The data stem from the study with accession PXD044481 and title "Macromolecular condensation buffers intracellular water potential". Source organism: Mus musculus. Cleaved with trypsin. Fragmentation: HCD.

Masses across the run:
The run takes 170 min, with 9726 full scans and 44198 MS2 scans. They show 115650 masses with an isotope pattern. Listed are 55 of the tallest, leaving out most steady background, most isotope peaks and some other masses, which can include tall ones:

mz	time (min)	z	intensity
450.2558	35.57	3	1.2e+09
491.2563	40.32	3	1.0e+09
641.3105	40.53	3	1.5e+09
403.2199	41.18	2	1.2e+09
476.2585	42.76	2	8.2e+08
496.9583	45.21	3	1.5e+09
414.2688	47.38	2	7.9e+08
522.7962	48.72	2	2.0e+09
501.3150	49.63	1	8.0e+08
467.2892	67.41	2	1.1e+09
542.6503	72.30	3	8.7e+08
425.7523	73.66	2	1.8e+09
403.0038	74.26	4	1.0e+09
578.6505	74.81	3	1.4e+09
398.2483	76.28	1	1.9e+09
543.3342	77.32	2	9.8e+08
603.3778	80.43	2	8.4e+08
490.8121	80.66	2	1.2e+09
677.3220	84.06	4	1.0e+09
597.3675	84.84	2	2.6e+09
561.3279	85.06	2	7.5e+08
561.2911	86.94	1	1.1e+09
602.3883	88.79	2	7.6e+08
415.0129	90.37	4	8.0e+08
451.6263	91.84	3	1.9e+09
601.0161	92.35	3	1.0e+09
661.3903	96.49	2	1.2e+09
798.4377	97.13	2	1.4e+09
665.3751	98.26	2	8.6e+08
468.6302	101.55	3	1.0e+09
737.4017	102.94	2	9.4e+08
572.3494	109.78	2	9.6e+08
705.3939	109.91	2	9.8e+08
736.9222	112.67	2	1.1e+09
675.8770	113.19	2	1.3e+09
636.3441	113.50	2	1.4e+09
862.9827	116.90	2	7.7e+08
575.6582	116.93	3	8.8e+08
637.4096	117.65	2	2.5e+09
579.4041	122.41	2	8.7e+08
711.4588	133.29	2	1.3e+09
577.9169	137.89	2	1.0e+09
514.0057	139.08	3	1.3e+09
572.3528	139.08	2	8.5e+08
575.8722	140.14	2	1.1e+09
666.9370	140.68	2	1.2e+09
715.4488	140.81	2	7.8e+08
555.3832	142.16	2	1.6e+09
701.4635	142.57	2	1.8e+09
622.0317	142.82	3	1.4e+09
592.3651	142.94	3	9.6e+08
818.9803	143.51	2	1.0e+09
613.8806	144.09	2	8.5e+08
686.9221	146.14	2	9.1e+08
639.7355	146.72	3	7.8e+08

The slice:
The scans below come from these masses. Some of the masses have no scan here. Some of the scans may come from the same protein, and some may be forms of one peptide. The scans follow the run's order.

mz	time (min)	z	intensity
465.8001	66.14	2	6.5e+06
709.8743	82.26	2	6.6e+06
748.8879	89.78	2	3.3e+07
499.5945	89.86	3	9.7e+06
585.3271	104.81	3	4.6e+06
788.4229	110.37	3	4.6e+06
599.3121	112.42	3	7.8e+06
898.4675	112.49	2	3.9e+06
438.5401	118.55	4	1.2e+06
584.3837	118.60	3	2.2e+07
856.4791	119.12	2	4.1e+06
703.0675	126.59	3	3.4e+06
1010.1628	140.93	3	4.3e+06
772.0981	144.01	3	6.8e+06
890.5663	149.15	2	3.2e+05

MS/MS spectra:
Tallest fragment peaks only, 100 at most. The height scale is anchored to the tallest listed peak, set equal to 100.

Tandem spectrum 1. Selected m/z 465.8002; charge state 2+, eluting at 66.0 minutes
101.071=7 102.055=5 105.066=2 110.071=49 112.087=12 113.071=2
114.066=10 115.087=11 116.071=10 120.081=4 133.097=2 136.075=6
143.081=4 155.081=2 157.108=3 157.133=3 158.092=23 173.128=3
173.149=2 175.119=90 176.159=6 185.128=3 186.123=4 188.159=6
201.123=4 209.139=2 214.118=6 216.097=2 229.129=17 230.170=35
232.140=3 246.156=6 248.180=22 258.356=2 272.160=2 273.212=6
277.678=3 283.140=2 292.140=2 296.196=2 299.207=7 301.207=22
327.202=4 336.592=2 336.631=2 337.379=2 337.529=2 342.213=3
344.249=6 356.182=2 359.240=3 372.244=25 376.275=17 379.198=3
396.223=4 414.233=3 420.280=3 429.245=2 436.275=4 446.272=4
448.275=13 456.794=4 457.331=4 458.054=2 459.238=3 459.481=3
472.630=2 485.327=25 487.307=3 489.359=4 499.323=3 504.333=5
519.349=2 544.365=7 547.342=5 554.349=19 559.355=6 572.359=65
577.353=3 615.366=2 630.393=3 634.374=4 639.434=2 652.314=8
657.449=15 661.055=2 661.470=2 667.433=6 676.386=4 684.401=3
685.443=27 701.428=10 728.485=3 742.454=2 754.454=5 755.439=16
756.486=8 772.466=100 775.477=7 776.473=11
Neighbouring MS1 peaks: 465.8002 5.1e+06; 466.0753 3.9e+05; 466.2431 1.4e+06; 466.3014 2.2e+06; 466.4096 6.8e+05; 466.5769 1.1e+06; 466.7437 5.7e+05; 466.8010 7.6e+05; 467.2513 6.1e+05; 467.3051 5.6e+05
Peak assignments:
ion	m/z
y1	175.119
y2	246.156
y3	359.240
y5	559.355
y6	630.393
b1	301.207
b2	372.244
b4	572.359
b5	685.443
b6	756.486
y1-H2O	157.108
y1-NH3	158.092
y2-NH3	229.129
y3-NH3	342.213
b4-H2O	554.349
b5-H2O	667.433
a1	273.212
a2	344.249
a4	544.365
a5	657.449
a6	728.485
p-H2O 2+	456.794
internal-AVT	272.160
R-NH3 immonium	112.087
intact tag	230.170
ID: (+229.16)-AAVTLAR
Est. probability: 0.80
Could also be: nothing close
Source protein: Protein inscuteable homolog (Insc, Q3HNM7), if the peptide is right

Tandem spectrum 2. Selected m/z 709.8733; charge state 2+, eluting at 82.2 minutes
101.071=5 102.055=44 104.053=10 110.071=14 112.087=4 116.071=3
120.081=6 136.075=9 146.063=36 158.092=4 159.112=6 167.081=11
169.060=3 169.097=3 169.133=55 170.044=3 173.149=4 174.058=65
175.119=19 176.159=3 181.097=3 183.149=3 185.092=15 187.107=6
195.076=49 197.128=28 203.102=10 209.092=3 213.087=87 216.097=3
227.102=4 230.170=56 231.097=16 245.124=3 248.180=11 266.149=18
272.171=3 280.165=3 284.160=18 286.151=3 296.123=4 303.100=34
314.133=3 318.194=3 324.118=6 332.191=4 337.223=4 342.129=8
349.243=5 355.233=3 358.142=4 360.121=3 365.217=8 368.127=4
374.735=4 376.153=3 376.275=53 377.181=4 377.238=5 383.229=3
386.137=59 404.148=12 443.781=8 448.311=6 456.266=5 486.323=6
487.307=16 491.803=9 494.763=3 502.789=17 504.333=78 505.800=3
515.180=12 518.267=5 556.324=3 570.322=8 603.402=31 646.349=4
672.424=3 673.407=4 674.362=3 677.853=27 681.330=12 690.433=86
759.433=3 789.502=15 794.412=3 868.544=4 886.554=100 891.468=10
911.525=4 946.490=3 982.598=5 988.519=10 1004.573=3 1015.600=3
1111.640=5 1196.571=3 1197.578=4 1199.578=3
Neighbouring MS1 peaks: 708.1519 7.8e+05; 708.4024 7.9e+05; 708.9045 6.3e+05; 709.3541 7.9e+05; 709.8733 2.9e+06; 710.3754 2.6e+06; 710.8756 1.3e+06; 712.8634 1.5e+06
Peak assignments:
ion	m/z
y1	376.275
y2	504.333
y3	603.402
y4	690.433
y5	789.502
y6	886.554
y6 2+	443.781
y7	1015.600
b1	174.058
b2	303.100
b3	404.148
y2-H2O	486.323
y2-NH3	487.307
y4-H2O	672.424
y4-NH3	673.407
y6-H2O	868.544
b3-H2O	386.137
b4-H2O	515.180
a1	146.063
a3	376.153
internal-VS-CO	159.112
internal-VS-H2O	169.097
internal-PV-CO	169.133
internal-VS	187.107
internal-PV	197.128
internal-ET-CO	203.102
internal-EP-H2O	209.092
internal-ET-H2O	213.087
internal-EP	227.102
internal-ET	231.097
internal-PVS-H2O	266.149
internal-PVS	284.160
internal-PVSV	383.229
Q immonium	101.071
E immonium	102.055
M immonium	104.053
intact tag	230.170
ID: (+42.01)-METEPVSVQK(+229.16)
Est. probability: 0.99
Could also be: nothing close
Source protein: Protein PML (Pml, Q60953)

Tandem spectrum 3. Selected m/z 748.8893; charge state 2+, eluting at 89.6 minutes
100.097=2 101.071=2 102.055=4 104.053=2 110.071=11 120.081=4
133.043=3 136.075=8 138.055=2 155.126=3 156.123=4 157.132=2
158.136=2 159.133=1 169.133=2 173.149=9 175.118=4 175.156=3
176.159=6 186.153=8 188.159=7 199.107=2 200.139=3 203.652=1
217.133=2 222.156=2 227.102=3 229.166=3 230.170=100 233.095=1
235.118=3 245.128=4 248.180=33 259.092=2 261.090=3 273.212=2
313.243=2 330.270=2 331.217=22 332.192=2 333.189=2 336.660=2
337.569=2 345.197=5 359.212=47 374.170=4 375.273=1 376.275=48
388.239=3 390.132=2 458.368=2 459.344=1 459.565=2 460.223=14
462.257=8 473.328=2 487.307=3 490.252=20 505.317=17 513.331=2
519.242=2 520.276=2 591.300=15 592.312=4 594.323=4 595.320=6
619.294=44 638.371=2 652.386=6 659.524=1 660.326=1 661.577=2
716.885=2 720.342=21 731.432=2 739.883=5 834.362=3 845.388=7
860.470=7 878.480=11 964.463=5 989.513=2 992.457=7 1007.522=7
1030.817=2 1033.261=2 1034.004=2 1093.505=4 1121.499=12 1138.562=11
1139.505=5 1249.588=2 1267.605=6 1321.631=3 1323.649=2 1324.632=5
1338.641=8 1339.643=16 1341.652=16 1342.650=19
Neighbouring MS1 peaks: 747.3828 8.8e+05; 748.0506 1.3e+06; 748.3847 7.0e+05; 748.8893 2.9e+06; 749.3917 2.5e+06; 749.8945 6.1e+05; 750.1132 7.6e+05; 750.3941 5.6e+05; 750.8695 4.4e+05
Peak assignments:
ion	m/z
y1	376.275
y2	505.317
y3	652.386
y5	878.480
y6	1007.522
y7	1138.562
b1	359.212
b2	490.252
b3	619.294
b5	845.388
b6	992.457
b7	1121.499
y2-H2O	487.307
y4-H2O	731.432
y5-H2O	860.470
y6-H2O	989.513
a1	331.217
a2	462.257
a3	591.300
a6	964.463
a7	1093.505
p-H2O 2+	739.883
internal-EP-CO	199.107
internal-PF-CO	217.133
internal-EP	227.102
internal-ME-CO	233.095
internal-PF	245.128
internal-EE	259.092
internal-ME	261.090
internal-EPF	374.170
internal-MEE	390.132
E immonium	102.055
M immonium	104.053
F immonium	120.081
intact tag	230.170
ID: (+229.16)-EMEEPFEK(+229.16)
Est. probability: 0.99
Could also be: nothing close
Source protein: Adenylosuccinate lyase (Adsl, P54822)

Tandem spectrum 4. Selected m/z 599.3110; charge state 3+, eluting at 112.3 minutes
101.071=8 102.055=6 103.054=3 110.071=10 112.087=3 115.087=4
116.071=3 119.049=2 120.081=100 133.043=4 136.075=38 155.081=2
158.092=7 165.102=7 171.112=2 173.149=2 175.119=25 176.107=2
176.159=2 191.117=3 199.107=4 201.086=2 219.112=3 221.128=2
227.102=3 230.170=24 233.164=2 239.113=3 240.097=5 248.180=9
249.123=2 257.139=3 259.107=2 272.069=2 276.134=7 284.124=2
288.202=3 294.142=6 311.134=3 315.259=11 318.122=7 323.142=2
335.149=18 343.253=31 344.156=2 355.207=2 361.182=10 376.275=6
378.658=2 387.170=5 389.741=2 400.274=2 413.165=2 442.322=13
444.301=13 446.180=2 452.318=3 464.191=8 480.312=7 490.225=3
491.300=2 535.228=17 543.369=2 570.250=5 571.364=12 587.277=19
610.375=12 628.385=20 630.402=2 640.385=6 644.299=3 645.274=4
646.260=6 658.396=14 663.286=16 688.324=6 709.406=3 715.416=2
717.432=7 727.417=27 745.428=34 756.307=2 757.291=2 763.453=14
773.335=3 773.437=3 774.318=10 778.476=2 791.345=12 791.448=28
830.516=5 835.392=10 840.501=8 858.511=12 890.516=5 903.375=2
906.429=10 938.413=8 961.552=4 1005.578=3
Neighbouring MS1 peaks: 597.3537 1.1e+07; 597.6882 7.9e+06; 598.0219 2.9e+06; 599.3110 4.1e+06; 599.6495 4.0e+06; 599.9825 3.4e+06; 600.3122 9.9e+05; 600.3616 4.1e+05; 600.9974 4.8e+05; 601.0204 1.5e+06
Peak assignments:
ion	m/z
y1	175.119
y2	335.149
y3	464.191
y4	535.228
y5	663.286
y6	791.345
y7	938.413
b1	343.253
b2	442.322
b3	571.364
b4	658.396
b5	745.428
b6	858.511
b7	1005.578
y1-NH3	158.092
y2-NH3	318.122
y3-H2O	446.180
y5-H2O	645.274
y5-NH3	646.260
y5-H2O 2+	323.142
y6-H2O	773.335
y6-NH3	774.318
y6-H2O 2+	387.170
b4-H2O	640.385
b5-H2O	727.417
b6-H2O	840.501
a1	315.259
a3	543.369
a4	630.402
a5	717.432
a6	830.516
internal-AE	201.086
internal-FQ	276.134
Q immonium	101.071
E immonium	102.055
R-NH3 immonium	112.087
F immonium	120.081
C(cam) immonium	133.043
intact tag	230.170
ID: (+229.16)-IVESSLFQQAEC(+57.02)R
Est. probability: 0.99
Could also be: nothing close
Source protein: Dedicator of cytokinesis protein 5 (Dock5, B2RY04)
Likely interfering peptide: (+229.16)-ITPSYVAFTPEGER, 3+, precursor 599.32. Ions: y3 361.182, b2 444.301, y4 490.225, y5 587.277, b4 628.385, y6 688.324, b5 791.448, y7 835.392, b6 890.516, y8 906.429, b7 961.552

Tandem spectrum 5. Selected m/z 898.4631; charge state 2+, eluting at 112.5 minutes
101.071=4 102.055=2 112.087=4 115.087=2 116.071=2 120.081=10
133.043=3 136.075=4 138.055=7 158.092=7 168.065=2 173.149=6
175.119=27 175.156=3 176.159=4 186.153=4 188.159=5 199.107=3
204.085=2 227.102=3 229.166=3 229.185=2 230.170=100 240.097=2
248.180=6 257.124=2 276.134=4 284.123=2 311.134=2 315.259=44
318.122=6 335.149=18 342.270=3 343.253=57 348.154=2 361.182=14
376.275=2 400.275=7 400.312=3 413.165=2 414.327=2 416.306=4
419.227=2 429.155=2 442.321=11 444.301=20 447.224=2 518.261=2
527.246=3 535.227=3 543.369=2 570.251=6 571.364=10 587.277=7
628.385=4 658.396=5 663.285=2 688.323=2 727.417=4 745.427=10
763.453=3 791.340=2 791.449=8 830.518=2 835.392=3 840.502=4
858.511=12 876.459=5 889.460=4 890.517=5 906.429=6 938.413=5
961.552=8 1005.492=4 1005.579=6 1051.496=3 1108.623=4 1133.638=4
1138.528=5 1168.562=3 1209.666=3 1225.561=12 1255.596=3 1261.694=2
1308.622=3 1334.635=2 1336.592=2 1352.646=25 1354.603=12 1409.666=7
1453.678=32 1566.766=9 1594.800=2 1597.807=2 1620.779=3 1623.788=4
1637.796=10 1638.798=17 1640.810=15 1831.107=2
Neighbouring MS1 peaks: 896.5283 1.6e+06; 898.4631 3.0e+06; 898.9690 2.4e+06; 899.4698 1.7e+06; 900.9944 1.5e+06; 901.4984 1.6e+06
Same neutral mass as scan 4, in a different charge state and at about the same time. Recurring here: scan 4's b6, b7, y1, y2, y4, y5, y6 and y7.
Peak assignments:
ion	m/z
y1	175.119
y2	335.149
y4	535.227
y5	663.285
y6	791.340
y7	938.413
y8	1051.496
y9	1138.528
y10	1225.561
y11	1354.603
y12	1453.678
b1	343.253
b2	442.321
b3	571.364
b4	658.396
b5	745.427
b6	858.511
b7	1005.579
b8	1133.638
b9	1261.694
y1-NH3	158.092
y2-NH3	318.122
y11-H2O	1336.592
b5-H2O	727.417
b6-H2O	840.502
a1	315.259
a2	414.327
a3	543.369
a6	830.518
p-H2O 2+	889.460
internal-QQ	257.124
internal-FQ	276.134
Q immonium	101.071
E immonium	102.055
R-NH3 immonium	112.087
F immonium	120.081
C(cam) immonium	133.043
intact tag	230.170
ID: (+229.16)-IVESSLFQQAEC(+57.02)R
Est. probability: 0.99
Could also be: nothing close
Source protein: Dedicator of cytokinesis protein 5 (Dock5, B2RY04)
Likely interfering peptide: (+229.16)-ITPSYVAFTPEGER, 2+, precursor 898.47. Ions: y3 361.182, b2 444.301, y5 587.277, b4 628.385, y6 688.323, b5 791.449, y7 835.392, b6 890.517, y8 906.429, b7 961.552, y9 1005.492, b8 1108.623, y10 1168.562, b9 1209.666, y11 1255.596, y12 1352.646

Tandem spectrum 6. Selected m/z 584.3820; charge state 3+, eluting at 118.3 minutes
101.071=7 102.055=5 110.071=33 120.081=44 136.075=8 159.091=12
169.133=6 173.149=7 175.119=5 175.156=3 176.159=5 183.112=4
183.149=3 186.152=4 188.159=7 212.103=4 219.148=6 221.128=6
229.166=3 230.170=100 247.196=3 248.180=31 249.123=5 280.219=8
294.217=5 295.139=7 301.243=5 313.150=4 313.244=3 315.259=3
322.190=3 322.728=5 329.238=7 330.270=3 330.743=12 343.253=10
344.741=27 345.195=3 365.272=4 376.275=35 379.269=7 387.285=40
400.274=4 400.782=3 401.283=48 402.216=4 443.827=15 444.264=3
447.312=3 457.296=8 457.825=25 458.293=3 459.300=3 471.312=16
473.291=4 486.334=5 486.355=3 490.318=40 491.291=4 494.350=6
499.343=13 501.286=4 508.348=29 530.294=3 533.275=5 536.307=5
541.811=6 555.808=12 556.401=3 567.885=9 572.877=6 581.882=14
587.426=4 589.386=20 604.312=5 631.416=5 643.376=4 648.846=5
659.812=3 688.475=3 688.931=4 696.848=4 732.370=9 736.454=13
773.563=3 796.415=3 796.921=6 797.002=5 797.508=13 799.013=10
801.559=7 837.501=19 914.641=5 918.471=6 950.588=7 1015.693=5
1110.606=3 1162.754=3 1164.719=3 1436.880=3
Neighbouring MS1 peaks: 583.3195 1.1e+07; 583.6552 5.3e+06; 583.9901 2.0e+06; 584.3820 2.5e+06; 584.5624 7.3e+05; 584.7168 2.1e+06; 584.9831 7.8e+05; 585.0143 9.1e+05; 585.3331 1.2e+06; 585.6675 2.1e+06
Peak assignments:
ion	m/z
y1	376.275
y2	490.318
y3	589.386
y4	736.454
y5	837.501
y6	950.588
y8	1164.719
b1	587.426
b1 2+	294.217
b2	688.475
b2 2+	344.741
b3	801.559
b3 2+	401.283
b4	914.641
b4 2+	457.825
b5	1015.693
b5 2+	508.348
b6	1162.754
b6 2+	581.882
b7 2+	631.416
y2-NH3	473.291
b5-H2O 2+	499.343
b6-H2O 2+	572.877
a3	773.563
F immonium	120.081
intact tag	230.170
ID: (+229.16)-K(+229.16)TLITFVNK(+229.16)
Est. probability: 0.99
Could also be: nothing close
Source protein: Alpha-parvin (Parva, Q9EPC1)

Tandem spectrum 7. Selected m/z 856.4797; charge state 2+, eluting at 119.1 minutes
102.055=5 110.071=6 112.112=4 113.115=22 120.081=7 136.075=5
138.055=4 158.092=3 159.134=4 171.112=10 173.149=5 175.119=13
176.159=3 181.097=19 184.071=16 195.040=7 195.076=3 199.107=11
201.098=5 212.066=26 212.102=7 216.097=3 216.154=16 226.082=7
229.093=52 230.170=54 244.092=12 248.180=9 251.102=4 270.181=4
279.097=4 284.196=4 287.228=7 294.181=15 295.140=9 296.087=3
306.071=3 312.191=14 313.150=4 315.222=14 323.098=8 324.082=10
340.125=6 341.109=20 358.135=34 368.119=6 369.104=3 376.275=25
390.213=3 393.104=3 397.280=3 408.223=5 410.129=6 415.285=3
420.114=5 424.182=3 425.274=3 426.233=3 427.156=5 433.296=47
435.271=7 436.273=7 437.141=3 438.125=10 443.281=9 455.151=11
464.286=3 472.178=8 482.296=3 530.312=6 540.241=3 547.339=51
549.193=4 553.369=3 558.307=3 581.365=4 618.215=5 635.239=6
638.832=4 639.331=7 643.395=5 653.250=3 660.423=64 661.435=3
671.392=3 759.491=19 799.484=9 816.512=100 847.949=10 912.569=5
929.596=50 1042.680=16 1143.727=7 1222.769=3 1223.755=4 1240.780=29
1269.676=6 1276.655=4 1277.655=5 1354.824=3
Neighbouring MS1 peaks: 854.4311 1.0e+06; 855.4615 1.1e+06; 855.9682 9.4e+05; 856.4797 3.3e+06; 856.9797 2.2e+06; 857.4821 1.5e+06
Peak assignments:
ion	m/z
y1	376.275
y2	433.296
y3	547.339
y4	660.423
y5	759.491
y6	816.512
y7	929.596
y8	1042.680
y9	1143.727
y10	1240.780
y11	1354.824
b2	229.093
b3	358.135
b4	472.178
y2-H2O	415.285
y3-NH3	530.312
y4-NH3	643.395
y6-NH3	799.484
y7-NH3	912.569
y10-H2O	1222.769
y10-NH3	1223.755
b2-NH3	212.066
b3-H2O	340.125
b3-NH3	341.109
b4-NH3	455.151
b6-NH3	653.250
a2	201.098
internal-LG	171.112
internal-PT-H2O	181.097
internal-PT	199.107
internal-NP	212.102
internal-NE-CO	216.097
internal-NE-H2O	226.082
internal-NE	244.092
internal-LGV	270.181
internal-LLG	284.196
internal-PTL-H2O	294.181
internal-NPT-H2O	295.140
internal-PTL	312.191
internal-NPT	313.150
internal-PTLL	425.274
internal-NPTL	426.233
internal-PTLLG	482.296
internal-PTLLGV	581.365
E immonium	102.055
intact tag	230.170
ID: NNENPTLLGVLNGK(+229.16)
Est. probability: 0.99
Could also be: nothing close
Source protein: 1-acyl-sn-glycerol-3-phosphate acyltransferase delta (Agpat4, Q8K4X7)

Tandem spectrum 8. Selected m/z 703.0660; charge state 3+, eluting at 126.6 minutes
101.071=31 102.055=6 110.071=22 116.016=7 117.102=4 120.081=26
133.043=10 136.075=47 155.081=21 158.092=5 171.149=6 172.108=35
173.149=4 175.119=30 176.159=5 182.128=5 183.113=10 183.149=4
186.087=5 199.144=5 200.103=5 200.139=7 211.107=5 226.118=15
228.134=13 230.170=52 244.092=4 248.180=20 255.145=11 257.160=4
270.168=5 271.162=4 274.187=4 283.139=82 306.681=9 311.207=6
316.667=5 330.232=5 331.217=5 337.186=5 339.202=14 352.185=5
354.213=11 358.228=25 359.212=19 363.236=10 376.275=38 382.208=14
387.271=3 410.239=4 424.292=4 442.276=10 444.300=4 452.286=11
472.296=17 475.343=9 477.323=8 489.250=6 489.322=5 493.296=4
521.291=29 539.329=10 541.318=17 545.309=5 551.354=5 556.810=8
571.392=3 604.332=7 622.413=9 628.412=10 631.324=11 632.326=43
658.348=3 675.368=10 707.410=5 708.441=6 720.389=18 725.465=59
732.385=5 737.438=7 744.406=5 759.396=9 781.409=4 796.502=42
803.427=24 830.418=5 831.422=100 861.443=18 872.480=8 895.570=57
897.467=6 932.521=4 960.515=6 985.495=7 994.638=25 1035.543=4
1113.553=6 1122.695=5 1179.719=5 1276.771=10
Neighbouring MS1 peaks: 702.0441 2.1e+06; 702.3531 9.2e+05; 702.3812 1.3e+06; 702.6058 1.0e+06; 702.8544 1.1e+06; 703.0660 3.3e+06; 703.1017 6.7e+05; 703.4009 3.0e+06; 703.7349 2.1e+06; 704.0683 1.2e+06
Peak assignments:
ion	m/z
y1	175.119
y2	274.187
y3	387.271
y5	571.392
y6	628.412
y7	725.465
y7 2+	363.236
y8	796.502
y9	895.570
y10	994.638
y11	1122.695
y12	1179.719
y13	1276.771
b1	359.212
b2	472.296
b3	632.326
b5	831.422
b7	985.495
b8	1113.553
y1-NH3	158.092
y2-NH3	257.160
y7-NH3	708.441
a1	331.217
a2	444.300
a3	604.332
a5	803.427
internal-APG	226.118
internal-QPG	283.139
internal-PGAL	339.202
internal-PGQV	382.208
internal-PGALL	452.286
internal-PGALLV	551.354
Q immonium	101.071
E immonium	102.055
C(cam) immonium	133.043
intact tag	230.170
ID: (+229.16)-ELC(+57.02)AQPGQVVAPGALLVR
Est. probability: 0.99
Could also be: nothing close
Source protein: RNA polymerase II subunit A C-terminal domain phosphatase (Ctdp1, Q7TSG2)

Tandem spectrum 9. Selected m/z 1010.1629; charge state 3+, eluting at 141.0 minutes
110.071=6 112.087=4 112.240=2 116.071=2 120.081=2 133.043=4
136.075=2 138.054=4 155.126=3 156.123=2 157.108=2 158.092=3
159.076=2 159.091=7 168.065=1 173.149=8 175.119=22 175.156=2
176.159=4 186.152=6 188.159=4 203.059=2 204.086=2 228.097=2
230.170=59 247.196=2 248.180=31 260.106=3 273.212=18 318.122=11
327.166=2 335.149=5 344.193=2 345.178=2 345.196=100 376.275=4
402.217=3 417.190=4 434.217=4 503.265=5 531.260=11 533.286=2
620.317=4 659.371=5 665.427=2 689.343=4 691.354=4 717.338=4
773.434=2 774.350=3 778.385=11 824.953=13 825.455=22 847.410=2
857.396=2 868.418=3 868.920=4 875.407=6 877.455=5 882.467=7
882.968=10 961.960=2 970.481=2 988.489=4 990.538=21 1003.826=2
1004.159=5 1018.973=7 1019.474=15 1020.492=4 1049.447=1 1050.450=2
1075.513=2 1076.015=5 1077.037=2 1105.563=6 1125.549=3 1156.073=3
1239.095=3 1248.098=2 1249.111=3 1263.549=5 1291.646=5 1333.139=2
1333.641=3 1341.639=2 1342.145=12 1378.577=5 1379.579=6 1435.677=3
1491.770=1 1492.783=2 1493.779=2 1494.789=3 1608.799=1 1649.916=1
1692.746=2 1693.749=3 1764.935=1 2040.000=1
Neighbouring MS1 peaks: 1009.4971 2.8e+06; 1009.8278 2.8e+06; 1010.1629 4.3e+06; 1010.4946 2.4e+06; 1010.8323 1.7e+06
Peak assignments:
ion	m/z
y1	175.119
y2	335.149
y3	434.217
y4	533.286
y5	620.317
y6	691.354
y7	778.385
y8	877.455
y9	990.538
y10	1105.563
y11	1291.646
y12 2+	824.953
y13 2+	882.467
y21 2+	1341.639
b1	345.196
b2	402.217
b3	531.260
b4	717.338
b6	875.407
b7	988.489
b9	1263.549
b10	1378.577
b11 2+	868.418
b13 2+	1018.973
b14 2+	1075.513
y1-H2O	157.108
y1-NH3	158.092
y2-NH3	318.122
y3-NH3	417.190
y21-NH3 2+	1333.139
b6-H2O	857.396
b7-H2O	970.481
b18-NH3 2+	1239.095
a3	503.265
a4	689.343
a6	847.410
p-NH3 3+	1003.826
internal-GT	159.076
internal-VC(+57.02)	260.106
internal-VSAS	345.178
internal-DK(+229.16)W	659.371
R-NH3 immonium	112.087
C(cam) immonium	133.043
W immonium	159.091
intact tag	230.170
y12 2+ 13C	825.455
b11 2+ 13C	868.920
y13 2+ 13C	882.968
p-NH3 3+ 13C	1004.159
b13 2+ 13C	1019.474
b14 2+ 13C	1076.015
y21-NH3 2+ 13C	1333.641
y21 2+ 13C	1342.145
b10 13C	1379.579
ID: (+229.16)-N(+0.98)GEWGTIC(+57.02)DDK(+229.16)WDLVSASVVC(+57.02)R via the M+2 peak
Est. probability: 0.90
Could also be: nothing close
Source protein: Lysyl oxidase homolog 2 (Loxl2, P58022)

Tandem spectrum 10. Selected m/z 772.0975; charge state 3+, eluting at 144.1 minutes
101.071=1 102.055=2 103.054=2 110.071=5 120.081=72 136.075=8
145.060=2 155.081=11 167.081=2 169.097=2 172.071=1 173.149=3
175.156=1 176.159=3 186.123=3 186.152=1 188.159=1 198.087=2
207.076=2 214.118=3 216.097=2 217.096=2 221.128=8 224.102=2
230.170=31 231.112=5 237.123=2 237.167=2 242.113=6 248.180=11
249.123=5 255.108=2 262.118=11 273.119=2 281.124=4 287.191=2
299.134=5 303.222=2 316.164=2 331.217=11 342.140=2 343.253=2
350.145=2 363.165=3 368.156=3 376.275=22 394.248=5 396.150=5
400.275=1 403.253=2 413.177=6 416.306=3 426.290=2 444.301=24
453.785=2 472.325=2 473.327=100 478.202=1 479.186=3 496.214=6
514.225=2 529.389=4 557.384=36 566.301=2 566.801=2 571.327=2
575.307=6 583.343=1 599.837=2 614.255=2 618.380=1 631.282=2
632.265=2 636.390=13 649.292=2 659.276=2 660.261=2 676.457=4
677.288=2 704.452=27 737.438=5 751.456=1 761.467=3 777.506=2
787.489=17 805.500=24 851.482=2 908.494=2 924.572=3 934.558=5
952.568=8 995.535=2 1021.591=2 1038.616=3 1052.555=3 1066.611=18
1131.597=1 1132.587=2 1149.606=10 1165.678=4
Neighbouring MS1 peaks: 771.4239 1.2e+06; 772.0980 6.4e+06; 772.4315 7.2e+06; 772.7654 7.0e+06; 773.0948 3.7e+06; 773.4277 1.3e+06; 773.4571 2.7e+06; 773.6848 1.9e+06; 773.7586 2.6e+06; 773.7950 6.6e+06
Peak assignments:
ion	m/z
y1	376.275
y2	473.327
y2 2+	237.167
y3	636.390
y4	737.438
y5	851.482
y6	908.494
y7	995.535
y8	1052.555
y9	1149.606
y9 2+	575.307
b1	331.217
b2	444.301
b3	557.384
b4	704.452
b5	805.500
b6	952.568
b7	1066.611
b8	1165.678
y3-H2O	618.380
y9-H2O	1131.597
y9-NH3	1132.587
y9-H2O 2+	566.301
b2-H2O	426.290
b5-H2O	787.489
b6-H2O	934.558
a1	303.222
a2	416.306
a3	529.389
a4	676.457
a5	777.506
a6	924.572
a7	1038.616
internal-GS	145.060
internal-PG	155.081
internal-GN	172.071
internal-NV-CO	186.123
internal-NT-H2O	198.087
internal-NV	214.118
internal-NT	216.097
internal-FT-CO	221.128
internal-PGS-H2O	224.102
internal-FT-H2O	231.112
internal-PGS	242.113
internal-FT	249.123
internal-GNT-H2O	255.108
internal-FN	262.118
internal-GNT	273.119
internal-PGSG	299.134
internal-TFN	363.165
internal-PGSGN	413.177
internal-PGSGNT	514.225
F immonium	120.081
Y immonium	136.075
intact tag	230.170
y9-H2O 2+ 13C	566.801
ID: (+229.16)-TLLFTFNVPGSGNTYPK(+229.16)
Est. probability: 0.99
Could also be: nothing close
Source protein: PAT complex subunit CCDC47 (Ccdc47, Q9D024)

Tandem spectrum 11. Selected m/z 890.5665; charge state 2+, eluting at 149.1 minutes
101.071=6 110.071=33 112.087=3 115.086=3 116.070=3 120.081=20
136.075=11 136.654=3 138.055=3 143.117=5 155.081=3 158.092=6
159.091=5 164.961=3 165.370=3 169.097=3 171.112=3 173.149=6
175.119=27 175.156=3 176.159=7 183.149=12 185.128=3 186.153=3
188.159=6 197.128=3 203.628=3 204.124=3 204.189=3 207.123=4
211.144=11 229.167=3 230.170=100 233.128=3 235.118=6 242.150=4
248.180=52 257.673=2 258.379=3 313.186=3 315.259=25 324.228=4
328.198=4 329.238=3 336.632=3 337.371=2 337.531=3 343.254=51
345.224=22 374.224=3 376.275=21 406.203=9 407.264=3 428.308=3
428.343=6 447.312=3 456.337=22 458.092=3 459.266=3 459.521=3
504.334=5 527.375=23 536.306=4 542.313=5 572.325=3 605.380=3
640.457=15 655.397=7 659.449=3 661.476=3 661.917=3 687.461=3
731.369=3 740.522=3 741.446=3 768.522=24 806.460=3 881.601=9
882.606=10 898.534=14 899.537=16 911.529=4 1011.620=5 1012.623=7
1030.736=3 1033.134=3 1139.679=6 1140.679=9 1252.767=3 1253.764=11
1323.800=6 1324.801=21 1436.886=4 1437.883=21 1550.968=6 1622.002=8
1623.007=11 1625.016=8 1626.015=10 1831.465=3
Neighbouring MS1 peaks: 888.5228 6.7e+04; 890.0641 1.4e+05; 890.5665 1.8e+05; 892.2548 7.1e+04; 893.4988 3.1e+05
Peak assignments:
ion	m/z
y1	175.119
y3	345.224
y8	898.534
y9	1011.620
y10	1139.679
y11	1252.767
y12	1323.800
y13	1436.886
b1	343.254
b2	456.337
b3	527.375
b4	640.457
b5	768.522
b6	881.601
y1-NH3	158.092
y3-NH3	328.198
a1	315.259
a2	428.343
a5	740.522
internal-ALQ	313.186
internal-IPL	324.228
Q immonium	101.071
R-NH3 immonium	112.087
intact tag	230.170
b6 13C	882.606
y8 13C	899.537
y9 13C	1012.623
y10 13C	1140.679
y11 13C	1253.764
y12 13C	1324.801
y13 13C	1437.883
ID: (+229.16)-LIALQIPLLTEGIR via the M+1 peak
Est. probability: 0.99
Could also be: nothing close
Source protein: Dedicator of cytokinesis protein 5 (Dock5, B2RY04)

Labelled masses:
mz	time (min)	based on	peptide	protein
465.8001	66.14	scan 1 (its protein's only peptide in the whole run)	(+229.16)-AAVTLAR (uncertain)	Insc, if the peptide is right (rests on one peptide)
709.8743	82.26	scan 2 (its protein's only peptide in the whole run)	(+42.01)-METEPVSVQK(+229.16)	Pml (rests on one peptide)
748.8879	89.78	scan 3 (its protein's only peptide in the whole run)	(+229.16)-EMEEPFEK(+229.16)	Adsl (rests on one peptide)
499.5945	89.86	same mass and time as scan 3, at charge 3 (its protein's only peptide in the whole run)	(+229.16)-EMEEPFEK(+229.16)	Adsl (rests on one peptide)
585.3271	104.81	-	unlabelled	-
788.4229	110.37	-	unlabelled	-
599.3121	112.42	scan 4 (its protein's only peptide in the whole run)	(+229.16)-IVESSLFQQAEC(+57.02)R	Dock5 (rests on one peptide)
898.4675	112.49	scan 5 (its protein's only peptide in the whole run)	(+229.16)-IVESSLFQQAEC(+57.02)R	Dock5 (rests on one peptide)
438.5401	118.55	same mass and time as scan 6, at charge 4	(+229.16)-K(+229.16)TLITFVNK(+229.16)	Parva
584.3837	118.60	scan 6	(+229.16)-K(+229.16)TLITFVNK(+229.16)	Parva
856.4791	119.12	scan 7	NNENPTLLGVLNGK(+229.16)	Agpat4
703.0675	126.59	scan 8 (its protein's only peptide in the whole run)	(+229.16)-ELC(+57.02)AQPGQVVAPGALLVR	Ctdp1 (rests on one peptide)
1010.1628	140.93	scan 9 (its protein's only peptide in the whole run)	(+229.16)-N(+0.98)GEWGTIC(+57.02)DDK(+229.16)WDLVSASVVC(+57.02)R via the M+2 peak	Loxl2 (rests on one peptide)
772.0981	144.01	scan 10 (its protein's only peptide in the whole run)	(+229.16)-TLLFTFNVPGSGNTYPK(+229.16)	Ccdc47 (rests on one peptide)
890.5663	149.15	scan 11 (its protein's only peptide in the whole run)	(+229.16)-LIALQIPLLTEGIR via the M+1 peak	Dock5 (rests on one peptide)

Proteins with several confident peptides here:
- Scans 4, 5 and 11: 2 peptides of Dedicator of cytokinesis protein 5 (Dock5, B2RY04). These scans cover residues 863-875 and 1592-1605 of its 1868 residues.